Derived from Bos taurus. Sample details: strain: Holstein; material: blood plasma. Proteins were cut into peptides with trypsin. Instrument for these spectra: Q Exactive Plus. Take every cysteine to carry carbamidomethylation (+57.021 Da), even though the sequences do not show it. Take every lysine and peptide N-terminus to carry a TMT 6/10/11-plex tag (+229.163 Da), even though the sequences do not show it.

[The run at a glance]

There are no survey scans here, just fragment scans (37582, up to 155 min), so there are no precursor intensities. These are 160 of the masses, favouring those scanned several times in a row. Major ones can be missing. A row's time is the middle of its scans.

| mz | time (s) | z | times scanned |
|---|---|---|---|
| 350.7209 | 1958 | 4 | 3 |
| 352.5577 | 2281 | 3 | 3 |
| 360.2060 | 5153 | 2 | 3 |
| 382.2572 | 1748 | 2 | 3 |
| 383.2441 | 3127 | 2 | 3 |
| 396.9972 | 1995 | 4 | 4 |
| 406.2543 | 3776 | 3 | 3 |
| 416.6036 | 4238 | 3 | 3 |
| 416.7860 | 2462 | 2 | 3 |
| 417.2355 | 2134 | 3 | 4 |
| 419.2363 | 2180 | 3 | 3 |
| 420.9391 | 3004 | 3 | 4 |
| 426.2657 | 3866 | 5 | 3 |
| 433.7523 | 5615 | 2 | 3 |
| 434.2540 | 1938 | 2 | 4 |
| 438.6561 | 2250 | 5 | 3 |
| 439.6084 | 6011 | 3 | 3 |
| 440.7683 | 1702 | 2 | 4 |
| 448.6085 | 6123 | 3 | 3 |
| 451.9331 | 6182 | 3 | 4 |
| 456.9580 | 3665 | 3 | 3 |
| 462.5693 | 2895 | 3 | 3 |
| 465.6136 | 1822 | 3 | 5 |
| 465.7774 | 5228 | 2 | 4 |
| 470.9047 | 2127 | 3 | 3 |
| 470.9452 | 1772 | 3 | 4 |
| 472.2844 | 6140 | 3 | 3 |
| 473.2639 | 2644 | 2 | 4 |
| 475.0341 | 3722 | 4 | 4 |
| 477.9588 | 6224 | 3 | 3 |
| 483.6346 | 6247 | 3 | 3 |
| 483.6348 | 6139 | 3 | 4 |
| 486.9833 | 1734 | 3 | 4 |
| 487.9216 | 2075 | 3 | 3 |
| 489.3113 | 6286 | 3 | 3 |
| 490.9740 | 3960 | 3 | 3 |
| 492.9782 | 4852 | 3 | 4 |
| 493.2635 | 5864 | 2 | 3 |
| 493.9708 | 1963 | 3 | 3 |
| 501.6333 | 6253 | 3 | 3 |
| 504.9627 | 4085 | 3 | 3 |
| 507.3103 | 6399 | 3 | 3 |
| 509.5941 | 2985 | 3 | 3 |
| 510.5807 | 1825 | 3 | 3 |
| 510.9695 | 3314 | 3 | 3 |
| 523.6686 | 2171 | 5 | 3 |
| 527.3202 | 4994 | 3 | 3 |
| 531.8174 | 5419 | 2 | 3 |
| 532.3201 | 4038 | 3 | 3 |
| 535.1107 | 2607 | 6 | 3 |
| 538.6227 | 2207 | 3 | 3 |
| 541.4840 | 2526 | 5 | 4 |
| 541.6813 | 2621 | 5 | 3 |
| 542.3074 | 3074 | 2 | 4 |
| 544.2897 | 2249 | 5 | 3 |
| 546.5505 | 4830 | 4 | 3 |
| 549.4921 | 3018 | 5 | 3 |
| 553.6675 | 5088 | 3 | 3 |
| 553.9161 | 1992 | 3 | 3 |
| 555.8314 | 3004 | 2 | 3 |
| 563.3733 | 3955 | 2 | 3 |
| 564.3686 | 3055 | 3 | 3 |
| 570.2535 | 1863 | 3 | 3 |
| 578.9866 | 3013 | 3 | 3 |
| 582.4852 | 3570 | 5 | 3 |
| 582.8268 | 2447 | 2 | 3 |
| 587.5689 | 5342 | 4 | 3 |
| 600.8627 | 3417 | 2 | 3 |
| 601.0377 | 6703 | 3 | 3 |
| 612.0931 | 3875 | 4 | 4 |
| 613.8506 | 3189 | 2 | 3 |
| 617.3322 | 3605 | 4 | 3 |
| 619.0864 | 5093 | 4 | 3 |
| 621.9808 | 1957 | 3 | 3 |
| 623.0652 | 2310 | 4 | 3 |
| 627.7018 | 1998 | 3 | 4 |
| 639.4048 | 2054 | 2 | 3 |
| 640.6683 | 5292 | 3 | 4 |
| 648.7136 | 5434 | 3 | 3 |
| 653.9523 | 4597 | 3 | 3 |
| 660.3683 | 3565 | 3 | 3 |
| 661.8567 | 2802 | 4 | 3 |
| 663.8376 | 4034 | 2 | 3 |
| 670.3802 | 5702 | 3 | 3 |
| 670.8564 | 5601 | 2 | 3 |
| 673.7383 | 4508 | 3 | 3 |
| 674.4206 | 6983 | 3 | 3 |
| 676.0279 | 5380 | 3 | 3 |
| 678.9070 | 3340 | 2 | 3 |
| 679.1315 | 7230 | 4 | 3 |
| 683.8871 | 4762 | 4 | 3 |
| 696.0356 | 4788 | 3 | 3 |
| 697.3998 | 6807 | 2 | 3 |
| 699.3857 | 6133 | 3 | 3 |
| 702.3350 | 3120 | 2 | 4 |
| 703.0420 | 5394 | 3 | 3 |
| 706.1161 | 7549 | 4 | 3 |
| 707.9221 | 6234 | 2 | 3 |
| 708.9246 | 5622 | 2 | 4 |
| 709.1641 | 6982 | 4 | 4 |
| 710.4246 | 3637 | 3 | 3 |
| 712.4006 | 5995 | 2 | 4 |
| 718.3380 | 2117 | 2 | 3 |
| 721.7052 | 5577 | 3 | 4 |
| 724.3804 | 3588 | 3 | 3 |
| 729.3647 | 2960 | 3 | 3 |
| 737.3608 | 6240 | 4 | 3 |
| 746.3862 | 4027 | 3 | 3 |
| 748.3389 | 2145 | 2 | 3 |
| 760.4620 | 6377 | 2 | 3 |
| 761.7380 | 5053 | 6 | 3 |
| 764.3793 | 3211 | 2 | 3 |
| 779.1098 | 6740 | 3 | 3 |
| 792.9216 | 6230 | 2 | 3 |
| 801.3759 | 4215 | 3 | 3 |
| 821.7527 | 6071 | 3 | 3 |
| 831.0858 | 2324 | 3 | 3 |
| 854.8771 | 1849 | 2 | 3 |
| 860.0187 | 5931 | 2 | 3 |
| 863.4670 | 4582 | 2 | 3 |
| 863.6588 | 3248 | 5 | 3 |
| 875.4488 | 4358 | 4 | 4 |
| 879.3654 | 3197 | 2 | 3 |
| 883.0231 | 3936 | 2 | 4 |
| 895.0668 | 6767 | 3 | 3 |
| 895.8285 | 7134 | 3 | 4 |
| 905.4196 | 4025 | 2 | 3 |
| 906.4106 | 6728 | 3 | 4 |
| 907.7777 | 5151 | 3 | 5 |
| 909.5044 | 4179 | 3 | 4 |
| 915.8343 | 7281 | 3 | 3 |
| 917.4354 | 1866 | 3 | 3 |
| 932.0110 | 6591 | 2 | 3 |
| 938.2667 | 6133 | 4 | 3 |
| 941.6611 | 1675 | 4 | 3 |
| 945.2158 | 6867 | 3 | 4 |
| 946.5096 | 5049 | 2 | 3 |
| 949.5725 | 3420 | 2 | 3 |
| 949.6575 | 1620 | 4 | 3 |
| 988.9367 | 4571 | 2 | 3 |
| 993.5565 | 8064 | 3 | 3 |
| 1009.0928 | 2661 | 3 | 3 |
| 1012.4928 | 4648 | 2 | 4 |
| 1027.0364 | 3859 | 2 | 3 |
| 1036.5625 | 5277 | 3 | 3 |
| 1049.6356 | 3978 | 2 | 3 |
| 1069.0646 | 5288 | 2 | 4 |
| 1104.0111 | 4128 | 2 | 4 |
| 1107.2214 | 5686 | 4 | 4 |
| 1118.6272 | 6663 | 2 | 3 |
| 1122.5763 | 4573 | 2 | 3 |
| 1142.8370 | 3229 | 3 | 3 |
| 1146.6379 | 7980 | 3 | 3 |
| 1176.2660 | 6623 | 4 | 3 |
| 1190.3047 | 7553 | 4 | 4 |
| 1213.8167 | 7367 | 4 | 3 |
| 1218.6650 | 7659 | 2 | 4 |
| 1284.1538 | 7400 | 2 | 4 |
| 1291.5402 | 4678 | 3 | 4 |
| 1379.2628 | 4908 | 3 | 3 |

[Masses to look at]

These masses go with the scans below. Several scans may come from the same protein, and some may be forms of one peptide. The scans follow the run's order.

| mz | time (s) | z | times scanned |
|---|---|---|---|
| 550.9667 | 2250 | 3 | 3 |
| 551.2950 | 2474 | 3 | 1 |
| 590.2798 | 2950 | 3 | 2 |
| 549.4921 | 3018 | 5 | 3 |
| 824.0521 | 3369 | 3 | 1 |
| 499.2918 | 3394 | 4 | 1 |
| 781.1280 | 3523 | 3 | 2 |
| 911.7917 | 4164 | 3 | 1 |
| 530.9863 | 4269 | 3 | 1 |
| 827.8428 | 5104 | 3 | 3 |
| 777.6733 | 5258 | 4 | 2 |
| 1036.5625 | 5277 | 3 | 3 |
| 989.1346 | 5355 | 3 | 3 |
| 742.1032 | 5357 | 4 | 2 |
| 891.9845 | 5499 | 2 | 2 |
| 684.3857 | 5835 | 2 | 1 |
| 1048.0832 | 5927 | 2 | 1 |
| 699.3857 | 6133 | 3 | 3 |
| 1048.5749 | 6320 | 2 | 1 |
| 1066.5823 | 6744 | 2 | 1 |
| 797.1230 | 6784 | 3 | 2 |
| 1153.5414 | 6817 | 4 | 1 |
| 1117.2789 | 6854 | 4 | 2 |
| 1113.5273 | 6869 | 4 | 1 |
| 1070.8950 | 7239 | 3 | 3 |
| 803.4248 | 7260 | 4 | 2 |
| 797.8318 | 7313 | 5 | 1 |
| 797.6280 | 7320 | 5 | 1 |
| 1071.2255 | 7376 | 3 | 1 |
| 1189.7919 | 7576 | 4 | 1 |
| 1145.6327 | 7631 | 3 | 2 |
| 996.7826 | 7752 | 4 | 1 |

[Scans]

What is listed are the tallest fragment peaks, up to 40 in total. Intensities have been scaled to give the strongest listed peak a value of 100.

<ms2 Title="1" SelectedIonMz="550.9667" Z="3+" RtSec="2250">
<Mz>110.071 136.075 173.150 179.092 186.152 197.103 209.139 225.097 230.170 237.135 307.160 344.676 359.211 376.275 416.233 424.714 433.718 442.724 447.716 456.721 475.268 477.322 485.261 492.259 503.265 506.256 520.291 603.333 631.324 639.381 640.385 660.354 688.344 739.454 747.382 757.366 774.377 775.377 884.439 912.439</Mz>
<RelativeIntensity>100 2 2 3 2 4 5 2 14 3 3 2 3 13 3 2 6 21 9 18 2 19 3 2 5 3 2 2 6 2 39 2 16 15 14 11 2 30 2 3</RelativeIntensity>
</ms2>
Fragment matches:
- 376.275: y1
- 477.322: y2
- 640.385: y3
- 739.454: y4
- 359.211: b1
- 416.233: b2
- 503.265: b3
- 631.324: b4
- 688.344: b5
- 775.377: b6
- 912.439: b7
- 456.721: b7++
- 506.256: b8++
- 757.366: b6-H2O
- 447.716: b7-H2O++
- 475.268: a3
- 603.333: a4
- 660.354: a5
- 747.382: a6
- 884.439: a7
- 197.103: int. SH-CO
- 209.139: int. HV-CO
- 225.097: int. SH
- 237.135: int. HV
- 110.071: immonium H
- 136.075: immonium Y
- 230.170: intact tag
Hits: {"EGSQGSHVYTK": 0.99}
Source protein: Alpha-2-macroglobulin (A2M, Q7SIH1)

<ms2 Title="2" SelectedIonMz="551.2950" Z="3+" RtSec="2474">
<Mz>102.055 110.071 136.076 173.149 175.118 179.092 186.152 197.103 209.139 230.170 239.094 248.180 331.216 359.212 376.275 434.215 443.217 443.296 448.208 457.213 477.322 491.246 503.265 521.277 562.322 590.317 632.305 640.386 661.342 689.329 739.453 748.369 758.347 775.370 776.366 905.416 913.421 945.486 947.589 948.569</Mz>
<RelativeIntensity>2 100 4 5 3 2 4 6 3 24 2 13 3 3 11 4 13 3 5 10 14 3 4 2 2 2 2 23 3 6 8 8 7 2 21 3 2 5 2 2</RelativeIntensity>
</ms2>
Relative to scan 1, this peptide measures about 0.98 Da heavier. The peaks in common include that scan's b1, b3, y1, y2, y3 and y4. Moved by the same mass, divided by the ion's charge: scan 1's b4 to 632.305, b5 to 689.329, b6 to 776.366, b7 to 913.421, b7++ to 457.213.
Fragment matches:
- 376.275: y1
- 477.322: y2
- 640.386: y3
- 739.453: y4
- 359.212: b1
- 503.265: b3
- 632.305: b4
- 689.329: b5
- 776.366: b6
- 913.421: b7
- 457.213: b7++
- 758.347: b6-H2O
- 448.208: b7-H2O++
- 331.216: a1
- 748.369: a6
- 102.055: immonium E
- 110.071: immonium H
- 136.076: immonium Y
- 230.170: intact tag
Hits: {"EGSQ(deam)GSHVYTK": 0.99}
Source protein: Alpha-2-macroglobulin (A2M, Q7SIH1)

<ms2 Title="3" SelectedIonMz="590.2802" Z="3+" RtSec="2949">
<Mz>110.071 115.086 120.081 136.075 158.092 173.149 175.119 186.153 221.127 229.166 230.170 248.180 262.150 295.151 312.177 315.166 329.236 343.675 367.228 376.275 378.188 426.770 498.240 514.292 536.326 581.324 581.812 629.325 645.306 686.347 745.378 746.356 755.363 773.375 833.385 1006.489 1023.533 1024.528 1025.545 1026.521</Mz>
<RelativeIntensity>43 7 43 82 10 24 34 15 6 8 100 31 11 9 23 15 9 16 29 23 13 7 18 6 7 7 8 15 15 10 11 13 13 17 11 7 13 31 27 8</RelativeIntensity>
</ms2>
Fragment matches:
- 175.119: y1
- 312.177: y2
- 498.240: y4
- 645.306: y5
- 746.356: y6
- 833.385: y7
- 367.228: b1
- 514.292: b2
- 629.325: b3
- 315.166: b3++
- 686.347: b4
- 343.675: b4++
- 773.375: b5
- 158.092: y1-NH3
- 295.151: y2-NH3
- 755.363: b5-H2O
- 378.188: b5-H2O++
- 745.378: a5
- 110.071: immonium H
- 120.081: immonium F
- 136.075: immonium Y
- 230.170: intact tag
Hits: {"HFDGSYSTFGEHR": 0.99}
Source protein: Alpha-2-macroglobulin (A2M, Q7SIH1)

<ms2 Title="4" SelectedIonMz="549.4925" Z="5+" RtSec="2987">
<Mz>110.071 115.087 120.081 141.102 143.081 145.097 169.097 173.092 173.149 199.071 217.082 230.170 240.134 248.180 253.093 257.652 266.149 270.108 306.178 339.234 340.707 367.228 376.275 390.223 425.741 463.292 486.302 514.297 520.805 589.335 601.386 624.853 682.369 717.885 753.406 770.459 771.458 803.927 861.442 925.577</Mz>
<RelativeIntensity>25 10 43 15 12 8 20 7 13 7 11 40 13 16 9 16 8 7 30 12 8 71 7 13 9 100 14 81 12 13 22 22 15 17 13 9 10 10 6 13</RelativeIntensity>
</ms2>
Fragment matches:
- 376.275: y1
- 601.386: y4
- 925.577: y7
- 463.292: y7++
- 520.805: y8++
- 589.335: y9++
- 624.853: y10++
- 682.369: y11++
- 717.885: y12++
- 753.406: y13++
- 803.927: y14++
- 861.442: y15++
- 367.228: b1
- 514.297: b2
- 257.652: b2++
- 306.178: b3++
- 390.223: b5++
- 425.741: b6++
- 339.234: a1
- 486.302: a2
- 115.087: int. AA-CO
- 141.102: int. PA-CO
- 143.081: int. AA
- 145.097: int. AT-CO
- 169.097: int. PA
- 173.092: int. AT
- 199.071: int. TD-H2O
- 217.082: int. TD
- 240.134: int. PAA
- 253.093: int. HD
- 266.149: int. PPA
- 110.071: immonium H
- 120.081: immonium F
- 230.170: intact tag
Hits: {"HFPPAAATDTAADAHDPARPGAK": 0.99}
Source protein: Alpha-2-macroglobulin (A2M, Q7SIH1)

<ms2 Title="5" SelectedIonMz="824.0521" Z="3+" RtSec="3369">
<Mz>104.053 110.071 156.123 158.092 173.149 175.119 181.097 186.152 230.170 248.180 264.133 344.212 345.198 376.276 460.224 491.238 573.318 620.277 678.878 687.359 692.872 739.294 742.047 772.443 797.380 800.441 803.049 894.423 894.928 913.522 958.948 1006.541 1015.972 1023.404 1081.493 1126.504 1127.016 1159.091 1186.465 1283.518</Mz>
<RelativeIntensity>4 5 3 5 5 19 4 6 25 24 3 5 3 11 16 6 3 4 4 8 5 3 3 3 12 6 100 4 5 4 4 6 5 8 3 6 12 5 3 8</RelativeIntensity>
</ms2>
Fragment matches:
- 175.119: y1
- 491.238: y4
- 344.212: b1
- 573.318: b3
- 687.359: b4
- 800.441: b5
- 913.522: b6
- 158.092: y1-NH3
- 772.443: a5
- 104.053: immonium M
- 230.170: intact tag
Hits: {"NTQNLLQM(ox)PYGCGEQNMAR": 0.80, "NTQNLLQMP(ox)YGCGEQNMAR": 0.05}
Localization is not certain.
Source protein: Alpha-2-macroglobulin (A2M, Q7SIH1)

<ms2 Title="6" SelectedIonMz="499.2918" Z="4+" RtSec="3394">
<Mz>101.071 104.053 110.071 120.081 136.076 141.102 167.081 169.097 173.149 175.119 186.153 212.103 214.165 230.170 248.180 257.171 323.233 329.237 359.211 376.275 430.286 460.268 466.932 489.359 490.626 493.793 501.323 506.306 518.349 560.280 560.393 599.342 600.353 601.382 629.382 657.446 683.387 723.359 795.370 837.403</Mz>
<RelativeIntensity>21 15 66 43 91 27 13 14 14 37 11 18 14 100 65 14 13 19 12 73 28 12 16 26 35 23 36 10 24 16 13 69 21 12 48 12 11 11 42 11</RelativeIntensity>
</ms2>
Fragment matches:
- 175.119: y1
- 323.233: y3++
- 493.793: y6++
- 599.342: y8++
- 683.387: y10++
- 329.237: b1
- 430.286: b2
- 501.323: b3
- 629.382: b4
- 601.382: a4
- 101.071: immonium Q
- 230.170: intact tag
Hits: {"VTAQPAPNPEDLKR": 0.99}
Source protein: Alpha-2-macroglobulin (A2M, Q7SIH1)

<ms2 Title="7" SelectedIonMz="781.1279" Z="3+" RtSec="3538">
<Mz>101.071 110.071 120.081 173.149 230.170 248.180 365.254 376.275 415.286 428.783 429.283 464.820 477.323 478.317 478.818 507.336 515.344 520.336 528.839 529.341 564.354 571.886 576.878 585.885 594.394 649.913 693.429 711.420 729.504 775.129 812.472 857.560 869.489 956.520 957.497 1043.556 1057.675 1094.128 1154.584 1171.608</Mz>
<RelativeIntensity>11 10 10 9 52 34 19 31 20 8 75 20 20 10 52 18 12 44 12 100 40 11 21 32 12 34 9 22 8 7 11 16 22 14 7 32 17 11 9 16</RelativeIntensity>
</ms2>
Fragment matches:
- 376.275: y1
- 477.323: y2
- 564.354: y3
- 711.420: y4
- 812.472: y5
- 869.489: y6
- 956.520: y7
- 1043.556: y8
- 1171.608: y9
- 729.504: b3
- 365.254: b3++
- 857.560: b4
- 429.283: b4++
- 478.818: b5++
- 1057.675: b6
- 529.341: b6++
- 585.885: b7++
- 649.913: b8++
- 693.429: b9++
- 1154.584: y9-NH3
- 520.336: b6-H2O++
- 576.878: b7-H2O++
- 775.129: precursor-H2O+++
- 101.071: immonium Q
- 120.081: immonium F
- 230.170: intact tag
Hits: {"KAAQVTIQSSGTFSTK": 0.99}
Source protein: Alpha-2-macroglobulin (A2M, Q7SIH1)

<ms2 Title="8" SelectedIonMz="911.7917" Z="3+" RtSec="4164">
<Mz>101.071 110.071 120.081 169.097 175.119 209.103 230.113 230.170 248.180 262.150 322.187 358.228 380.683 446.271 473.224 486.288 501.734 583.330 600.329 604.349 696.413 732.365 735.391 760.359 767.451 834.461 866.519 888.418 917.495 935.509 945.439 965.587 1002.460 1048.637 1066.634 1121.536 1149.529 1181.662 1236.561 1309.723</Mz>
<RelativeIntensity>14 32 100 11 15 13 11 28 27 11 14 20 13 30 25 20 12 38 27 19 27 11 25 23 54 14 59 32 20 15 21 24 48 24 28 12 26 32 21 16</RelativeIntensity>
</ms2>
Fragment matches:
- 175.119: y1
- 262.150: y2
- 446.271: y4
- 583.330: y5
- 696.413: y6
- 767.451: y7
- 866.519: y8
- 965.587: y9
- 1066.634: y10
- 1181.662: y11
- 1309.723: y12
- 358.228: b1
- 486.288: b2
- 600.329: b3
- 760.359: b4
- 888.418: b5
- 945.439: b6
- 1002.460: b7
- 1149.529: b8
- 1236.561: b9
- 732.365: a4
- 1121.536: a8
- 209.103: int. HA
- 230.113: int. TQ
- 322.187: int. ALH
- 101.071: immonium Q
- 110.071: immonium H
- 120.081: immonium F
- 230.170: intact tag
Hits: {"QQNCQGGFSSTQDTVVALHALSR": 0.99}
Source protein: Alpha-2-macroglobulin (A2M, Q7SIH1)

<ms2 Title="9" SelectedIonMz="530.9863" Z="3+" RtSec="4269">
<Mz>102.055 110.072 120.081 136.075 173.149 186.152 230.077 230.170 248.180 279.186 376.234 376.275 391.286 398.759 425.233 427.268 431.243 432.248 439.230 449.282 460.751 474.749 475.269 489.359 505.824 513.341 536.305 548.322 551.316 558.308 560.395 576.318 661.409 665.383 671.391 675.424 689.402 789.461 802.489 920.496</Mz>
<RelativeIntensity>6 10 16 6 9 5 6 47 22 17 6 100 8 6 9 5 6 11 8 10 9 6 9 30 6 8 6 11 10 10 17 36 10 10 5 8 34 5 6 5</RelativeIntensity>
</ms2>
Fragment matches:
- 376.275: y1
- 489.359: y2
- 560.395: y3
- 675.424: y4
- 789.461: y5
- 475.269: b3
- 576.318: b4
- 689.402: b5
- 802.489: b6
- 558.308: b4-H2O
- 671.391: b5-H2O
- 548.322: a4
- 661.409: a5
- 230.077: int. NN(deam)
- 230.170: intact tag
Hits: {"STGTLLNN(deam)AIK": 0.95}
Source protein: Alpha-2-macroglobulin (A2M, Q7SIH1)

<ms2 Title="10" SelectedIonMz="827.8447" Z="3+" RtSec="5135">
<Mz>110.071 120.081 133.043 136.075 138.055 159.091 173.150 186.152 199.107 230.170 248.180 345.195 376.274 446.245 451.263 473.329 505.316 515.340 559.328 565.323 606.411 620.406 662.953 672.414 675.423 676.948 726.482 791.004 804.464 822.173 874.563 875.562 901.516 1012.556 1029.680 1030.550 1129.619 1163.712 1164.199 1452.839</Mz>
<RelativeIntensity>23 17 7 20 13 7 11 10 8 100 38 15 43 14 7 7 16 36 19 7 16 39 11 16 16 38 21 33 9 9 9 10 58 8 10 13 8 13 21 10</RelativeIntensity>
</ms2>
Fragment matches:
- 376.274: y1
- 505.316: y2
- 675.423: y4
- 804.464: y5
- 901.516: y6
- 451.263: y6++
- 1030.550: y7
- 1129.619: y8
- 565.323: y8++
- 1452.839: y11
- 345.195: b1
- 446.245: b2
- 559.328: b3
- 672.414: b4
- 1029.680: b5
- 515.340: b5++
- 620.406: b7++
- 676.948: b8++
- 726.482: b9++
- 791.004: b10++
- 1012.556: y7-H2O
- 822.173: precursor-NH3+++
- 230.170: intact tag
Hits: {"DTIIKPLLVEPEGLEK": 0.99}
Source protein: Alpha-2-macroglobulin (A2M, Q7SIH1)

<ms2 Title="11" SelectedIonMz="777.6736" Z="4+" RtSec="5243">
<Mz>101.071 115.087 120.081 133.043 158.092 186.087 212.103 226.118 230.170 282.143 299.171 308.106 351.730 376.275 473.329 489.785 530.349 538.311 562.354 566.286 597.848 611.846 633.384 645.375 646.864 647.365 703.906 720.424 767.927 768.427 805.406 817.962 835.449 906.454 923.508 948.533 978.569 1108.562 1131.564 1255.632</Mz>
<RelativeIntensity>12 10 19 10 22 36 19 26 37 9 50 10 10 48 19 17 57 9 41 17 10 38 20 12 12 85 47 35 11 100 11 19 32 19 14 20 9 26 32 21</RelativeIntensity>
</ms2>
Fragment matches:
- 376.275: y1
- 473.329: y2
- 530.349: y3
- 645.375: y4
- 805.406: y5
- 906.454: y6
- 1131.564: y8
- 566.286: y8++
- 351.730: b2++
- 978.569: b4
- 489.785: b4++
- 538.311: b5++
- 611.846: b6++
- 647.365: b7++
- 703.906: b8++
- 768.427: b9++
- 817.962: b10++
- 923.508: b12-H2O++
- 226.118: int. PQ
- 101.071: immonium Q
- 120.081: immonium F
- 133.043: immonium C(cam)
- 230.170: intact tag
Hits: {"KDEFPFALEVQTLPQTCDGPK": 0.99}
Source protein: Alpha-2-macroglobulin (A2M, Q7SIH1)

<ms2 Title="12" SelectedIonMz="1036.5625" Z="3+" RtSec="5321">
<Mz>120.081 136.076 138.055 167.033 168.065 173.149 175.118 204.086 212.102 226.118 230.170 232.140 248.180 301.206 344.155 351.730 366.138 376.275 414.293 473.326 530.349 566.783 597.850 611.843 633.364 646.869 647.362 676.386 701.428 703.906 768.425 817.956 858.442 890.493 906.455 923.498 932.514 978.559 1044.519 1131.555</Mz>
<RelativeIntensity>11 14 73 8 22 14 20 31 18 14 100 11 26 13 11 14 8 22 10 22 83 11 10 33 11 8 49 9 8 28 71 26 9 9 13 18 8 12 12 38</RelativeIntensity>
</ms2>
Same neutral mass as scan 11, in a different charge state. Recurring here: scan 11's b8++, b9++, b10++, y1, y2, y3, y6 and y8.
Fragment matches:
- 376.275: y1
- 473.326: y2
- 530.349: y3
- 906.455: y6
- 1131.555: y8
- 351.730: b2++
- 978.559: b4
- 611.843: b6++
- 647.362: b7++
- 703.906: b8++
- 768.425: b9++
- 817.956: b10++
- 932.514: b12++
- 923.498: b12-H2O++
- 226.118: int. PQ
- 120.081: immonium F
- 230.170: intact tag
Hits: {"KDEFPFALEVQTLPQTCDGPK": 0.99}
Source protein: Alpha-2-macroglobulin (A2M, Q7SIH1)

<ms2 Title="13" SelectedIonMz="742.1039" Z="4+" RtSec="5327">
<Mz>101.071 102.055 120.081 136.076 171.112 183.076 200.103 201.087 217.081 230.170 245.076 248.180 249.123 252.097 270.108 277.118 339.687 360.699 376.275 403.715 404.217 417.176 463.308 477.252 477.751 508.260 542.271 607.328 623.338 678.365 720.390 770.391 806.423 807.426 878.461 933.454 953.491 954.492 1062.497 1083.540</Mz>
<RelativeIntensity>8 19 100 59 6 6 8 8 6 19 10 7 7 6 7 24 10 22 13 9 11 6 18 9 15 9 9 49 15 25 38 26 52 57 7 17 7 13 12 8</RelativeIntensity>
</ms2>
Fragment matches:
- 376.275: y1
- 463.308: y2
- 623.338: y3
- 720.390: y4
- 360.699: y4++
- 878.461: y6
- 607.328: b3
- 770.391: b4
- 933.454: b5
- 1062.497: b6
- 171.112: int. AV
- 183.076: int. AE-H2O
- 201.087: int. AE
- 217.081: int. TD
- 245.076: int. DE
- 249.123: int. EF-CO
- 277.118: int. EF
- 102.055: immonium E
- 120.081: immonium F
- 136.076: immonium Y
- 230.170: intact tag
Hits: {"VYDYYETDEFAVAEYSAPCSK": 0.90}
Source protein: Alpha-2-macroglobulin (A2M, Q7SIH1)

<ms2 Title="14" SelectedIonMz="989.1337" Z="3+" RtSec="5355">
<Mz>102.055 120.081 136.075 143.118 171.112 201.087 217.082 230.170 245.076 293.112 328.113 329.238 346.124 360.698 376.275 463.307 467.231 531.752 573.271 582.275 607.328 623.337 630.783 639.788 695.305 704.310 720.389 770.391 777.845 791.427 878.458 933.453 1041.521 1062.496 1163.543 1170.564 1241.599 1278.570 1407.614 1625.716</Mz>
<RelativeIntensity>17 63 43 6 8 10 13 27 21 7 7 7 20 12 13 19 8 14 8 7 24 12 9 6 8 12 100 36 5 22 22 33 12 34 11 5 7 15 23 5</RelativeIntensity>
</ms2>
Same neutral mass as scan 13, in a different charge state and at about the same time. Recurring here: scan 13's b5, b6, y1, y2, y3, y4, y4++ and y6.
Fragment matches:
- 376.275: y1
- 463.307: y2
- 623.337: y3
- 720.389: y4
- 360.698: y4++
- 791.427: y5
- 878.458: y6
- 1041.521: y7
- 1170.564: y8
- 1241.599: y9
- 329.238: b1
- 607.328: b3
- 770.391: b4
- 933.453: b5
- 1062.496: b6
- 1163.543: b7
- 1278.570: b8
- 1407.614: b9
- 1625.716: b11
- 143.118: int. AV-CO
- 171.112: int. AV
- 201.087: int. AE
- 217.082: int. TD
- 245.076: int. DE
- 293.112: int. YE
- 328.113: int. ETD-H2O
- 346.124: int. ETD
- 102.055: immonium E
- 120.081: immonium F
- 136.075: immonium Y
- 230.170: intact tag
Hits: {"VYDYYETDEFAVAEYSAPCSK": 0.99}
Source protein: Alpha-2-macroglobulin (A2M, Q7SIH1)

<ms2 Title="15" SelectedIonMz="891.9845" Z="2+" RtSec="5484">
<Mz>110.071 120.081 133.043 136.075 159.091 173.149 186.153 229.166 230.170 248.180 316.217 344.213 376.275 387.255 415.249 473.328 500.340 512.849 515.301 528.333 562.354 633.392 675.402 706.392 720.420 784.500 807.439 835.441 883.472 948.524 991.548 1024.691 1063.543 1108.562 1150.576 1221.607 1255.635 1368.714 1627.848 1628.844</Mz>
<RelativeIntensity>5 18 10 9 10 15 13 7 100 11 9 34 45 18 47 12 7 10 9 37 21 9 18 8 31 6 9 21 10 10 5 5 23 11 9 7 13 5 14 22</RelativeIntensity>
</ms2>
Fragment matches:
- 376.275: y1
- 562.354: y2
- 633.392: y3
- 720.420: y4
- 1108.562: y7
- 1255.635: y8
- 1368.714: y9
- 344.213: b1
- 415.249: b2
- 528.333: b3
- 675.402: b4
- 948.524: b6
- 1063.543: b7
- 1150.576: b8
- 1221.607: b9
- 316.217: a1
- 387.255: a2
- 500.340: a3
- 883.472: precursor-NH3++
- 120.081: immonium F
- 133.043: immonium C(cam)
- 159.091: immonium W
- 230.170: intact tag
Hits: {"NALFCLDSAWK": 0.99}
Source protein: Alpha-2-macroglobulin (A2M, Q7SIH1)

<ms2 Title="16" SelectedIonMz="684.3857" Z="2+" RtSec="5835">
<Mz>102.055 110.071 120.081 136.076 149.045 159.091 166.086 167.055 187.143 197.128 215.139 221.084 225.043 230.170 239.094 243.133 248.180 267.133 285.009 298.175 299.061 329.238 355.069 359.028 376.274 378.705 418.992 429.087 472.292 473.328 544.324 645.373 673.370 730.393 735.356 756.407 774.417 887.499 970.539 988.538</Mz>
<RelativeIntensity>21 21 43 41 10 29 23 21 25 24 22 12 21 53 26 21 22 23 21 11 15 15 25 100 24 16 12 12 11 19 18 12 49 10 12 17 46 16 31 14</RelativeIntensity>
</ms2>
Fragment matches:
- 166.086: y1
- 267.133: y2
- 329.238: b1
- 544.324: b3
- 673.370: b4
- 774.417: b5
- 887.499: b6
- 988.538: b7
- 756.407: b5-H2O
- 970.539: b7-H2O
- 645.373: a4
- 102.055: immonium E
- 120.081: immonium F
- 230.170: intact tag
Hits: {"VTNETLTLTF": 0.99}
Source protein: Alpha-2-macroglobulin (A2M, Q7SIH1)

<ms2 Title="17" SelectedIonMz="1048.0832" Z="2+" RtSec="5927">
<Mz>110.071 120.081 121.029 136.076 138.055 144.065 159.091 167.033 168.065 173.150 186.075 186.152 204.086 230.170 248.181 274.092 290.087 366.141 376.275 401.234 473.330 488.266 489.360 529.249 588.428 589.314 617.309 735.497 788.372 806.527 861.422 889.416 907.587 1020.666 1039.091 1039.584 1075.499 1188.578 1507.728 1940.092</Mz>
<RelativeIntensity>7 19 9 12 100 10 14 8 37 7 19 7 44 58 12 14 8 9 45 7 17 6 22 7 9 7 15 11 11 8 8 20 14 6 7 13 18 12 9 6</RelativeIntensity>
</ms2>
Fragment matches:
- 376.275: y1
- 489.360: y2
- 588.428: y3
- 735.497: y4
- 806.527: y5
- 907.587: y6
- 1020.666: y7
- 401.234: b2
- 488.266: b3
- 617.309: b4
- 788.372: b6
- 889.416: b7
- 1075.499: b8
- 1188.578: b9
- 1507.728: b12
- 589.314: a4
- 861.422: a7
- 1039.091: precursor-H2O++
- 120.081: immonium F
- 159.091: immonium W
- 230.170: intact tag
- 1039.584: precursor-H2O++ M+1
Hits: {"GNSEGNTWLTAFVLK": 0.99}
Source protein: Alpha-2-macroglobulin (A2M, Q7SIH1)

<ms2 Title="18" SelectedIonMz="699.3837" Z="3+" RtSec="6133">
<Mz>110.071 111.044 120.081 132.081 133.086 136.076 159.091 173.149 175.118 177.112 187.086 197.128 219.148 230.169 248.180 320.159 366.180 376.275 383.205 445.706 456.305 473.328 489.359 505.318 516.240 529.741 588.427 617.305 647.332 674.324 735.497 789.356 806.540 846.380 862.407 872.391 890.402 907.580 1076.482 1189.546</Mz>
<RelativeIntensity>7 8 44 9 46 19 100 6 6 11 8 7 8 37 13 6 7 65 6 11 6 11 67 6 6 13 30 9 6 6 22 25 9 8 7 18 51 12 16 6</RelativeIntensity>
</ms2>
Compared with scan 17, this peptide measures about 0.98 Da heavier. The peaks in common include that scan's b4, y1, y2, y3, y4 and y6. Moved by the same mass: scan 17's b6 to 789.356, b7 to 890.402, b8 to 1076.482.
Fragment matches:
- 376.275: y1
- 489.359: y2
- 588.427: y3
- 735.497: y4
- 907.580: y6
- 617.305: b4
- 674.324: b5
- 789.356: b6
- 890.402: b7
- 1076.482: b8
- 872.391: b7-H2O
- 862.407: a7
- 320.159: int. TAF
- 120.081: immonium F
- 159.091: immonium W
- 230.169: intact tag
Hits: {"GNSEGN(deam)TWLTAFVLK": 0.98}
Source protein: Alpha-2-macroglobulin (A2M, Q7SIH1)

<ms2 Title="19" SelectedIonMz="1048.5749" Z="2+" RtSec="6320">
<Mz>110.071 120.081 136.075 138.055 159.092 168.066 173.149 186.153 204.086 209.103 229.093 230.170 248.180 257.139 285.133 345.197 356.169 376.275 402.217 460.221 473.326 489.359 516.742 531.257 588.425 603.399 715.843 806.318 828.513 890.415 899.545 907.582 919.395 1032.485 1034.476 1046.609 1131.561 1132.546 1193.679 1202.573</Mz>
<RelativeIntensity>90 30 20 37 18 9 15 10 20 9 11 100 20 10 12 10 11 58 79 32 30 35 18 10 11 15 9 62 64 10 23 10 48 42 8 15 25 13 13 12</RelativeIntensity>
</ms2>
Same neutral mass as scan 18, in a different charge state, but 3 min later. A modification may sit on another residue here, which would move the fragments between the two sites. Shared peaks include scan 18's b7, y1, y2, y3 and y6.
Fragment matches:
- 376.275: y1
- 489.359: y2
- 588.425: y3
- 907.582: y6
- 402.217: b2
- 890.415: b7
- 120.081: immonium F
- 159.092: immonium W
- 230.170: intact tag
Hits: {"GN(deam)SEGNTWLTAFVLK": 0.75, "something else": 0.25}
Source protein: Alpha-2-macroglobulin (A2M, Q7SIH1), if the peptide is right

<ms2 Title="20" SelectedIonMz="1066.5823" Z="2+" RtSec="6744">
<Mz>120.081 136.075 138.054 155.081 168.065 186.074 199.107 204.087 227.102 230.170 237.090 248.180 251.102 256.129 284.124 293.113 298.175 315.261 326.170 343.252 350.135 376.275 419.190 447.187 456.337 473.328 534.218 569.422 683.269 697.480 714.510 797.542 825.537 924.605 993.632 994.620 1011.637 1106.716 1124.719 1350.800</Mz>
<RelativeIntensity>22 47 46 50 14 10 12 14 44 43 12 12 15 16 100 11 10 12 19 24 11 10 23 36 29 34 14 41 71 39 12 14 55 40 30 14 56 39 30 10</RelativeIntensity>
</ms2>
Fragment matches:
- 237.090: y2
- 683.269: y6
- 343.252: b1
- 456.337: b2
- 569.422: b3
- 697.480: b4
- 825.537: b5
- 924.605: b6
- 1011.637: b7
- 1124.719: b8
- 993.632: b7-H2O
- 994.620: b7-NH3
- 1106.716: b8-H2O
- 315.261: a1
- 797.542: a5
- 155.081: int. PG
- 199.107: int. PE-CO
- 227.102: int. PE
- 251.102: int. YS
- 284.124: int. PGE
- 293.113: int. EY
- 298.175: int. SLP
- 326.170: int. PEV
- 350.135: int. GEY
- 447.187: int. PGEY
- 534.218: int. PGEYS
- 136.075: immonium Y
- 230.170: intact tag
Hits: {"LLLQQVSLPEVPGEYSM": 0.99}
Source protein: Alpha-2-macroglobulin (A2M, Q7SIH1)

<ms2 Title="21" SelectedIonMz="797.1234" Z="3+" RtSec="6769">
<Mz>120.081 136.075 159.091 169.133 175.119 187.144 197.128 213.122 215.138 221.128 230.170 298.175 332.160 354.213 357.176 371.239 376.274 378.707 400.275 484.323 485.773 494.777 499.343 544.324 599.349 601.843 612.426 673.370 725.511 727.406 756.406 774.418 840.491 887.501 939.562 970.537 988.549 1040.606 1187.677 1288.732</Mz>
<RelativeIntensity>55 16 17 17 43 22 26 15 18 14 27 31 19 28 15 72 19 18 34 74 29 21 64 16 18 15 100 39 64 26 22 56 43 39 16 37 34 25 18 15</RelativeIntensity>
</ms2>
Compared with scan 16, the neutral mass is about 1021.59 Da heavier. Recurring here: scan 16's b3, b4, b5, b6 and b7. Shifted by that mass: scan 16's y1 to 1187.677 (y10 here), y2 to 1288.732 (y11 here).
Fragment matches:
- 175.119: y1
- 371.239: y3
- 484.323: y4
- 599.349: y5
- 727.406: y6
- 840.491: y7
- 939.562: y8
- 1040.606: y9
- 1187.677: y10
- 1288.732: y11
- 544.324: b3
- 673.370: b4
- 774.418: b5
- 887.501: b6
- 988.549: b7
- 354.213: y3-NH3
- 756.406: b5-H2O
- 970.537: b7-H2O
- 169.133: int. PV-CO
- 187.144: int. TL-CO
- 197.128: int. PV
- 215.138: int. TL
- 357.176: int. LQD
- 120.081: immonium F
- 230.170: intact tag
Hits: {"VTNETLTLTFTVLQDIPVR": 0.99}
Source protein: Alpha-2-macroglobulin (A2M, Q7SIH1)

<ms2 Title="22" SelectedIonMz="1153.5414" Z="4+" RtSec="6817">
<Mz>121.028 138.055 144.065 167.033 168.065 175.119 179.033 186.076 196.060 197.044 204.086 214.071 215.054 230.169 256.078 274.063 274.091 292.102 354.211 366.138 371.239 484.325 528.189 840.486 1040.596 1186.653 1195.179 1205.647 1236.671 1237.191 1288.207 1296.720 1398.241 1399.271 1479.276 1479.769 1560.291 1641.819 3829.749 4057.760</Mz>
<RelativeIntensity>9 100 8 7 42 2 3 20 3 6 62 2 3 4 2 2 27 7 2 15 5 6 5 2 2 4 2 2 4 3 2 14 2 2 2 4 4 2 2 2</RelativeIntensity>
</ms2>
Fragment matches:
- 175.119: y1
- 371.239: y3
- 484.325: y4
- 840.486: y7
- 1040.596: y9
- 354.211: y3-NH3
- 138.055: HexNAc fragment
- 144.065: HexNAc fragment
- 168.065: HexNAc-2H2O
- 186.076: HexNAc-H2O
- 204.086: HexNAc
- 274.091: NeuAc-H2O
- 292.102: NeuAc
- 366.138: HexHexNAc
- 528.189: Hex2HexNAc
- 1195.179: Y0++
- 1296.720: Y1++
- 1398.241: Y2++
- 1479.276: Y3++
- 1560.291: Y4++
- 230.169: intact tag
- 1479.769: Y3++ M+1
Hits: {"VTNETLTLTFTVLQDIPVR with an N-glycan of about 2222 Da, composition not settled": 0.90}
Source protein: Alpha-2-macroglobulin (A2M, Q7SIH1)

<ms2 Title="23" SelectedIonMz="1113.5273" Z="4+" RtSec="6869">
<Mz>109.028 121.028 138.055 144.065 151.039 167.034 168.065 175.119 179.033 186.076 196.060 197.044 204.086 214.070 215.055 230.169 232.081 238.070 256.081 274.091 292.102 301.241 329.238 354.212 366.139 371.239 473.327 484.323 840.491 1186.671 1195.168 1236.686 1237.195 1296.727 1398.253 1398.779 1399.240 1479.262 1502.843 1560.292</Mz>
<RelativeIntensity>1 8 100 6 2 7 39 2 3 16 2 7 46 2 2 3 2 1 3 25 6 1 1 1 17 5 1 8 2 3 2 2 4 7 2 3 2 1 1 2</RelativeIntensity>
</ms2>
Fragment matches:
- 175.119: y1
- 371.239: y3
- 484.323: y4
- 840.491: y7
- 1502.843: y13
- 329.238: b1
- 354.212: y3-NH3
- 301.241: a1
- 138.055: HexNAc fragment
- 144.065: HexNAc fragment
- 168.065: HexNAc-2H2O
- 186.076: HexNAc-H2O
- 204.086: HexNAc
- 366.139: HexHexNAc
- 1195.168: Y0++
- 1296.727: Y1++
- 1398.253: Y2++
- 230.169: intact tag
Hits: {"VTNETLTLTFTVLQDIPVR plus an N-glycan near 2061 Da; its composition is open, taking the precursor as the M+1 isotope peak": 0.90}
Source protein: Alpha-2-macroglobulin (A2M, Q7SIH1)

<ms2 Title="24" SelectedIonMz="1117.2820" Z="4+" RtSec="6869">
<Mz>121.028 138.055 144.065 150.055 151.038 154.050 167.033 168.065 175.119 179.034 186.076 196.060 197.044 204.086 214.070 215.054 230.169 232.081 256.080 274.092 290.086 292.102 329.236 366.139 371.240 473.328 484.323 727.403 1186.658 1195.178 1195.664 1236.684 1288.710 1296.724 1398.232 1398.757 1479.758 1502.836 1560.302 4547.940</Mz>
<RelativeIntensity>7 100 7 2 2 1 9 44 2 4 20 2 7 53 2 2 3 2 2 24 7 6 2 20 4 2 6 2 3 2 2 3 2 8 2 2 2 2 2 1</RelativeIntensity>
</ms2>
Fragment matches:
- 175.119: y1
- 371.240: y3
- 484.323: y4
- 727.403: y6
- 1288.710: y11
- 1502.836: y13
- 329.236: b1
- 138.055: HexNAc fragment
- 144.065: HexNAc fragment
- 168.065: HexNAc-2H2O
- 186.076: HexNAc-H2O
- 204.086: HexNAc
- 366.139: HexHexNAc
- 1195.178: Y0++
- 1296.724: Y1++
- 1560.302: Y4++
- 230.169: intact tag
Hits: {"VTNETLTLTFTVLQDIPVR plus an N-glycan near 2077 Da; its composition is open": 0.90}
Source protein: Alpha-2-macroglobulin (A2M, Q7SIH1)

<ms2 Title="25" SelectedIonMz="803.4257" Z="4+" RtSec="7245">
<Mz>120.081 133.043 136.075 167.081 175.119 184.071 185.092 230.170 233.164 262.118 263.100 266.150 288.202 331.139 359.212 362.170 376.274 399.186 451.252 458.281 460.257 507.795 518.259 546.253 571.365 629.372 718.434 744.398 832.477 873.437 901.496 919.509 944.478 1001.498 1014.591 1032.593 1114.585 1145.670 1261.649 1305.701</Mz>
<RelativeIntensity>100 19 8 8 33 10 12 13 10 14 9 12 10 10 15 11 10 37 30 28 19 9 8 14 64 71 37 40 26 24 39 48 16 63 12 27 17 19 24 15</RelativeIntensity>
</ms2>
Fragment matches:
- 175.119: y1
- 288.202: y2
- 629.372: y6
- 744.398: y7
- 873.437: y8
- 944.478: y9
- 1001.498: y10
- 1114.585: y11
- 1261.649: y12
- 359.212: b1
- 458.281: b2
- 571.365: b3
- 718.434: b4
- 832.477: b5
- 919.509: b6
- 1032.593: b7
- 1145.670: b8
- 1305.701: b9
- 901.496: b6-H2O
- 1014.591: b7-H2O
- 167.081: int. PS-H2O
- 185.092: int. PS
- 262.118: int. FN
- 263.100: int. DF
- 362.170: int. VDF
- 399.186: int. PSVD
- 546.253: int. PSVDF
- 120.081: immonium F
- 133.043: immonium C(cam)
- 230.170: intact tag
Hits: {"EVIFNSLLCPSVDFVFLGAEDGGQVLR": 0.99}
Source protein: Alpha-2-macroglobulin (A2M, Q7SIH1)

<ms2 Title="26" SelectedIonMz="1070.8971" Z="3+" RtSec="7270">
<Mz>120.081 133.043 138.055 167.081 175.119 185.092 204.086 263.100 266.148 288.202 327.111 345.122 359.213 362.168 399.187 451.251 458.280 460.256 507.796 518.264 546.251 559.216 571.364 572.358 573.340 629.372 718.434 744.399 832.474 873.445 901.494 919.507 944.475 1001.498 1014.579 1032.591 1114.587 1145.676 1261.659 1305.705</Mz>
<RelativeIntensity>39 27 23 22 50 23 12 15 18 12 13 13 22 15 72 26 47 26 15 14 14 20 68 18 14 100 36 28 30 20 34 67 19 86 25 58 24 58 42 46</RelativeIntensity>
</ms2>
The same neutral mass as scan 25, at another charge and at about the same time. The peaks in common include that scan's y2, y6, y7, y8, y9, y10, y11 and y12.
Fragment matches:
- 175.119: y1
- 288.202: y2
- 629.372: y6
- 744.399: y7
- 873.445: y8
- 944.475: y9
- 1001.498: y10
- 1114.587: y11
- 1261.659: y12
- 359.213: b1
- 458.280: b2
- 571.364: b3
- 718.434: b4
- 832.474: b5
- 919.507: b6
- 1032.591: b7
- 1145.676: b8
- 1305.705: b9
- 901.494: b6-H2O
- 1014.579: b7-H2O
- 167.081: int. PS-H2O
- 185.092: int. PS
- 263.100: int. DF
- 327.111: int. CPS-H2O
- 345.122: int. CPS
- 362.168: int. VDF
- 399.187: int. PSVD
- 120.081: immonium F
- 133.043: immonium C(cam)
Hits: {"EVIFNSLLCPSVDFVFLGAEDGGQVLR": 0.99}
Source protein: Alpha-2-macroglobulin (A2M, Q7SIH1)

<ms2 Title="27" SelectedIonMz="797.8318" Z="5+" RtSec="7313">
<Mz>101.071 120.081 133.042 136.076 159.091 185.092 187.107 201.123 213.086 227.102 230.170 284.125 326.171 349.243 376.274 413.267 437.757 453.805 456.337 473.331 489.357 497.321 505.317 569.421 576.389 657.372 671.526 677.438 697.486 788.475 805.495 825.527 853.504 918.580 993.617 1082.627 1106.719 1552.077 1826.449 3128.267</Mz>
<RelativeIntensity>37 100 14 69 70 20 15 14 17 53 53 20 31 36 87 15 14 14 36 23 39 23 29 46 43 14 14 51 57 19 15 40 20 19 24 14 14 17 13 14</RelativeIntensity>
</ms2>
Fragment matches:
- 376.274: y1
- 489.357: y2
- 576.389: y3
- 677.438: y4
- 805.495: y5
- 918.580: y6
- 456.337: b2
- 569.421: b3
- 697.486: b4
- 788.475: y5-NH3
- 993.617: b7-H2O
- 1106.719: b8-H2O
- 187.107: int. VS
- 201.123: int. SL
- 227.102: int. PE
- 284.125: int. PGE
- 326.171: int. PEV
- 101.071: immonium Q
- 133.042: immonium C(cam)
- 136.076: immonium Y
- 230.170: intact tag
Hits: {"LLLQQVSLPEVPGEYSMSVTGEGCVYLQTSLK at M+1": 0.90}
Source protein: Alpha-2-macroglobulin (A2M, Q7SIH1)

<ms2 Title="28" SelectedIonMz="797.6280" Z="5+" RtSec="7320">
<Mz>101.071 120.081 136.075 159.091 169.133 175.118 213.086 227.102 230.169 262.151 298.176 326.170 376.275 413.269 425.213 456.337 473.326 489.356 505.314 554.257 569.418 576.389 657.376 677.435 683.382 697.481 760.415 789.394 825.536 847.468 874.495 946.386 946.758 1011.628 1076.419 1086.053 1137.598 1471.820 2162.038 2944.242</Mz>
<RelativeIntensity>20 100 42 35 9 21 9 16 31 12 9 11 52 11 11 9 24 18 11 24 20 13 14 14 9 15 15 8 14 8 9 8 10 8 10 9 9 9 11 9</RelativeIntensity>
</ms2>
Against scan 20, this peptide measures about 1851.95 Da heavier. The peaks in common include that scan's b2, b3, b4, b5 and b7.
Fragment matches:
- 376.275: y1
- 489.356: y2
- 576.389: y3
- 677.435: y4
- 456.337: b2
- 569.418: b3
- 697.481: b4
- 825.536: b5
- 1011.628: b7
- 298.176: int. SLP
- 326.170: int. PEV
- 101.071: immonium Q
- 136.075: immonium Y
- 230.169: intact tag
Hits: {"LLLQQVSLPEVPGEYSMSVTGEGCVYLQTSLK": 0.90}
Source protein: Alpha-2-macroglobulin (A2M, Q7SIH1)

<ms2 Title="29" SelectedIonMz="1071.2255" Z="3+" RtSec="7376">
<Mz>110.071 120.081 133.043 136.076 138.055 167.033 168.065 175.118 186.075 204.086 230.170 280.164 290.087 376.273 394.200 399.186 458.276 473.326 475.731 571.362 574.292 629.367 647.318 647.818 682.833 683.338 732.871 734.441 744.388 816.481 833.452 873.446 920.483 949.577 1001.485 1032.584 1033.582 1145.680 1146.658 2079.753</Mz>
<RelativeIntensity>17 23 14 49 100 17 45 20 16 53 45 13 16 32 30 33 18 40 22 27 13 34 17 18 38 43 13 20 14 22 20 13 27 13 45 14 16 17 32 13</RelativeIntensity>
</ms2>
Compared with scan 25, this peptide measures about 0.98 Da heavier. The peaks in common include that scan's b2, b3, y1, y6, y7, y8 and y10. Moved by the same mass: that scan's b5 to 833.452, b6 to 920.483, b7 to 1033.582, b8 to 1146.658.
Fragment matches:
- 175.118: y1
- 629.367: y6
- 744.388: y7
- 873.446: y8
- 1001.485: y10
- 458.276: b2
- 571.362: b3
- 833.452: b5
- 920.483: b6
- 1033.582: b7
- 1146.658: b8
- 399.186: int. PSVD
- 120.081: immonium F
- 133.043: immonium C(cam)
- 230.170: intact tag
Hits: {"EVIFN(deam)SLLCPSVDFVFLGAEDGGQVLR": 0.90}
Source protein: Alpha-2-macroglobulin (A2M, Q7SIH1)

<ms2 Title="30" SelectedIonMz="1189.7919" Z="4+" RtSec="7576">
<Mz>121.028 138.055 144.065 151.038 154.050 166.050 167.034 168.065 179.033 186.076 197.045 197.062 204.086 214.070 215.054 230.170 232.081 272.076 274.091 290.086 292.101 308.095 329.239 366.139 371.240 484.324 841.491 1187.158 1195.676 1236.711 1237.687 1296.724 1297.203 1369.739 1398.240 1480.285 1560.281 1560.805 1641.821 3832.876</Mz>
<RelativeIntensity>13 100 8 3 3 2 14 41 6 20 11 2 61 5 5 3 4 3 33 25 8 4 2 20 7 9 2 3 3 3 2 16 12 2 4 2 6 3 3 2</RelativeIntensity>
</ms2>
Fragment matches: nothing assigned
Hits: no confident match

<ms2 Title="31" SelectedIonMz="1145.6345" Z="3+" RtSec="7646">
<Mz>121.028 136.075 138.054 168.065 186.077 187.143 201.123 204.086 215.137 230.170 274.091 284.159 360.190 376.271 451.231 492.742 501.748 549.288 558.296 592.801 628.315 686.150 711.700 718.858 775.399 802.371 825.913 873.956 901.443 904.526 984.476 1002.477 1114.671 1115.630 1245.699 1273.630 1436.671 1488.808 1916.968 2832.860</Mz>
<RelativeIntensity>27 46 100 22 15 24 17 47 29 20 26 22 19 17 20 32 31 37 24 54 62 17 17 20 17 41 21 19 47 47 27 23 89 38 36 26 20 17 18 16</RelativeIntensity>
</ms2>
Fragment matches:
- 904.526: y8
- 1114.671: y10
- 1245.699: y11
- 558.296: b4
- 802.371: b6
- 901.443: b7
- 1002.477: b8
- 1273.630: b11
- 1436.671: b12
- 984.476: b8-H2O
- 136.075: immonium Y
Hits: {"GGVDDEVTLSAYITIALLEMPLPVTHPVVR": 0.60, "something else": 0.40}
Source protein: Alpha-2-macroglobulin (A2M, Q7SIH1), if the peptide is right

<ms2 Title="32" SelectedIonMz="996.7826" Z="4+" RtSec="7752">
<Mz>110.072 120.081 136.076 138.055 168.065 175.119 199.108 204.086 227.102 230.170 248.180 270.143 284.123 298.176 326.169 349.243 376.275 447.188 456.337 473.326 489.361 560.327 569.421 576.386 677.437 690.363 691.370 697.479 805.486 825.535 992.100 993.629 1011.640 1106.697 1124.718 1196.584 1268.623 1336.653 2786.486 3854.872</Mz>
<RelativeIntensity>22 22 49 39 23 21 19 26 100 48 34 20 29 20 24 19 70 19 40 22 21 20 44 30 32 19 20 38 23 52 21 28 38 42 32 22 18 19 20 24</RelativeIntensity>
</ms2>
Same neutral mass as scan 28, in a different charge state, but 7 min later. Recurring here: that scan's b3, b4, b5, b7, y1, y2, y3 and y4.
Fragment matches:
- 376.275: y1
- 489.361: y2
- 576.386: y3
- 677.437: y4
- 805.486: y5
- 456.337: b2
- 569.421: b3
- 697.479: b4
- 825.535: b5
- 1011.640: b7
- 1124.718: b8
- 993.629: b7-H2O
- 1106.697: b8-H2O
- 199.108: int. PE-CO
- 227.102: int. PE
- 284.123: int. PGE
- 298.176: int. SLP
- 326.169: int. PEV
- 447.188: int. PGEY
- 136.076: immonium Y
- 230.170: intact tag
Hits: {"LLLQQVSLPEVPGEYSMSVTGEGCVYLQTSLK": 0.90}
Source protein: Alpha-2-macroglobulin (A2M, Q7SIH1)

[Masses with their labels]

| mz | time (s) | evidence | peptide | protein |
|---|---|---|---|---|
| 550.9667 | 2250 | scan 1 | EGSQGSHVYTK | A2M |
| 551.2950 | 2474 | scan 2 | EGSQ(deam)GSHVYTK | A2M |
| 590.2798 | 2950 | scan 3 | HFDGSYSTFGEHR | A2M |
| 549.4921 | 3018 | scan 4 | HFPPAAATDTAADAHDPARPGAK | A2M |
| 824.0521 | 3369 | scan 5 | NTQNLLQM(ox)PYGCGEQNMAR (site uncertain) | A2M |
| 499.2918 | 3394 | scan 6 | VTAQPAPNPEDLKR | A2M |
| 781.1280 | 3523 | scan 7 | KAAQVTIQSSGTFSTK | A2M |
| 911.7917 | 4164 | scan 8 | QQNCQGGFSSTQDTVVALHALSR | A2M |
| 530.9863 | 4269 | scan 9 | STGTLLNN(deam)AIK | A2M |
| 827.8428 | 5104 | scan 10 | DTIIKPLLVEPEGLEK | A2M |
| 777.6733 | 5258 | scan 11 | KDEFPFALEVQTLPQTCDGPK | A2M |
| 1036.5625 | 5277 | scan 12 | KDEFPFALEVQTLPQTCDGPK | A2M |
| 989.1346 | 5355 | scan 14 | VYDYYETDEFAVAEYSAPCSK | A2M |
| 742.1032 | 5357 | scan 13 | VYDYYETDEFAVAEYSAPCSK | A2M |
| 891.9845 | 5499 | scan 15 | NALFCLDSAWK | A2M |
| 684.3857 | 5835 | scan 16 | VTNETLTLTF | A2M |
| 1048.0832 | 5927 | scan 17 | GNSEGNTWLTAFVLK | A2M |
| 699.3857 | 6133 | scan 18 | GNSEGN(deam)TWLTAFVLK | A2M |
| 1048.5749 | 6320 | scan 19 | GN(deam)SEGNTWLTAFVLK (uncertain) | A2M, if the peptide is right |
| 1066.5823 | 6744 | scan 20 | LLLQQVSLPEVPGEYSM | A2M |
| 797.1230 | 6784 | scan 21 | VTNETLTLTFTVLQDIPVR | A2M |
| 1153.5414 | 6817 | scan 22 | VTNETLTLTFTVLQDIPVR plus an N-glycan near 2222 Da; its composition is open | A2M |
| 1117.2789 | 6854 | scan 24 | VTNETLTLTFTVLQDIPVR carrying about 2077 Da of N-glycan of unsettled composition | A2M |
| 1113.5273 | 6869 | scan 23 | VTNETLTLTFTVLQDIPVR with an N-glycan of about 2061 Da, composition not settled, taking the precursor as the M+1 isotope peak | A2M |
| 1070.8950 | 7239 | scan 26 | EVIFNSLLCPSVDFVFLGAEDGGQVLR | A2M |
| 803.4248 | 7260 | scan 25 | EVIFNSLLCPSVDFVFLGAEDGGQVLR | A2M |
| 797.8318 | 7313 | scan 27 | LLLQQVSLPEVPGEYSMSVTGEGCVYLQTSLK at M+1 | A2M |
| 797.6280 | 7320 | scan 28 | LLLQQVSLPEVPGEYSMSVTGEGCVYLQTSLK | A2M |
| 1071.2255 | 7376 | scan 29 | EVIFN(deam)SLLCPSVDFVFLGAEDGGQVLR | A2M |
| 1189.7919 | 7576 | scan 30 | unknown | - |
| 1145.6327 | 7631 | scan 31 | GGVDDEVTLSAYITIALLEMPLPVTHPVVR (uncertain) | A2M, if the peptide is right |
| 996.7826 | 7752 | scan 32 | LLLQQVSLPEVPGEYSMSVTGEGCVYLQTSLK | A2M |

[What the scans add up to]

- Scans 1, 2, 3, 4, 5, 6, 7, 8, 9, 10, 11, 12, 13, 14, 15, 16, 17, 18, 20, 21, 22, 23, 24, 25, 26, 27, 28, 29 and 32: 18 peptides of Alpha-2-macroglobulin (A2M, Q7SIH1). These scans cover residues 898-963, 998-1016, 1057-1084, 1119-1129, 1160-1170, 1174-1184, 1254-1267, 1278-1300, 1311-1326, 1335-1366, 1373-1393, 1458-1476 and 1485-1505 of its 1510 residues. Scans 19 and 31 may belong here too.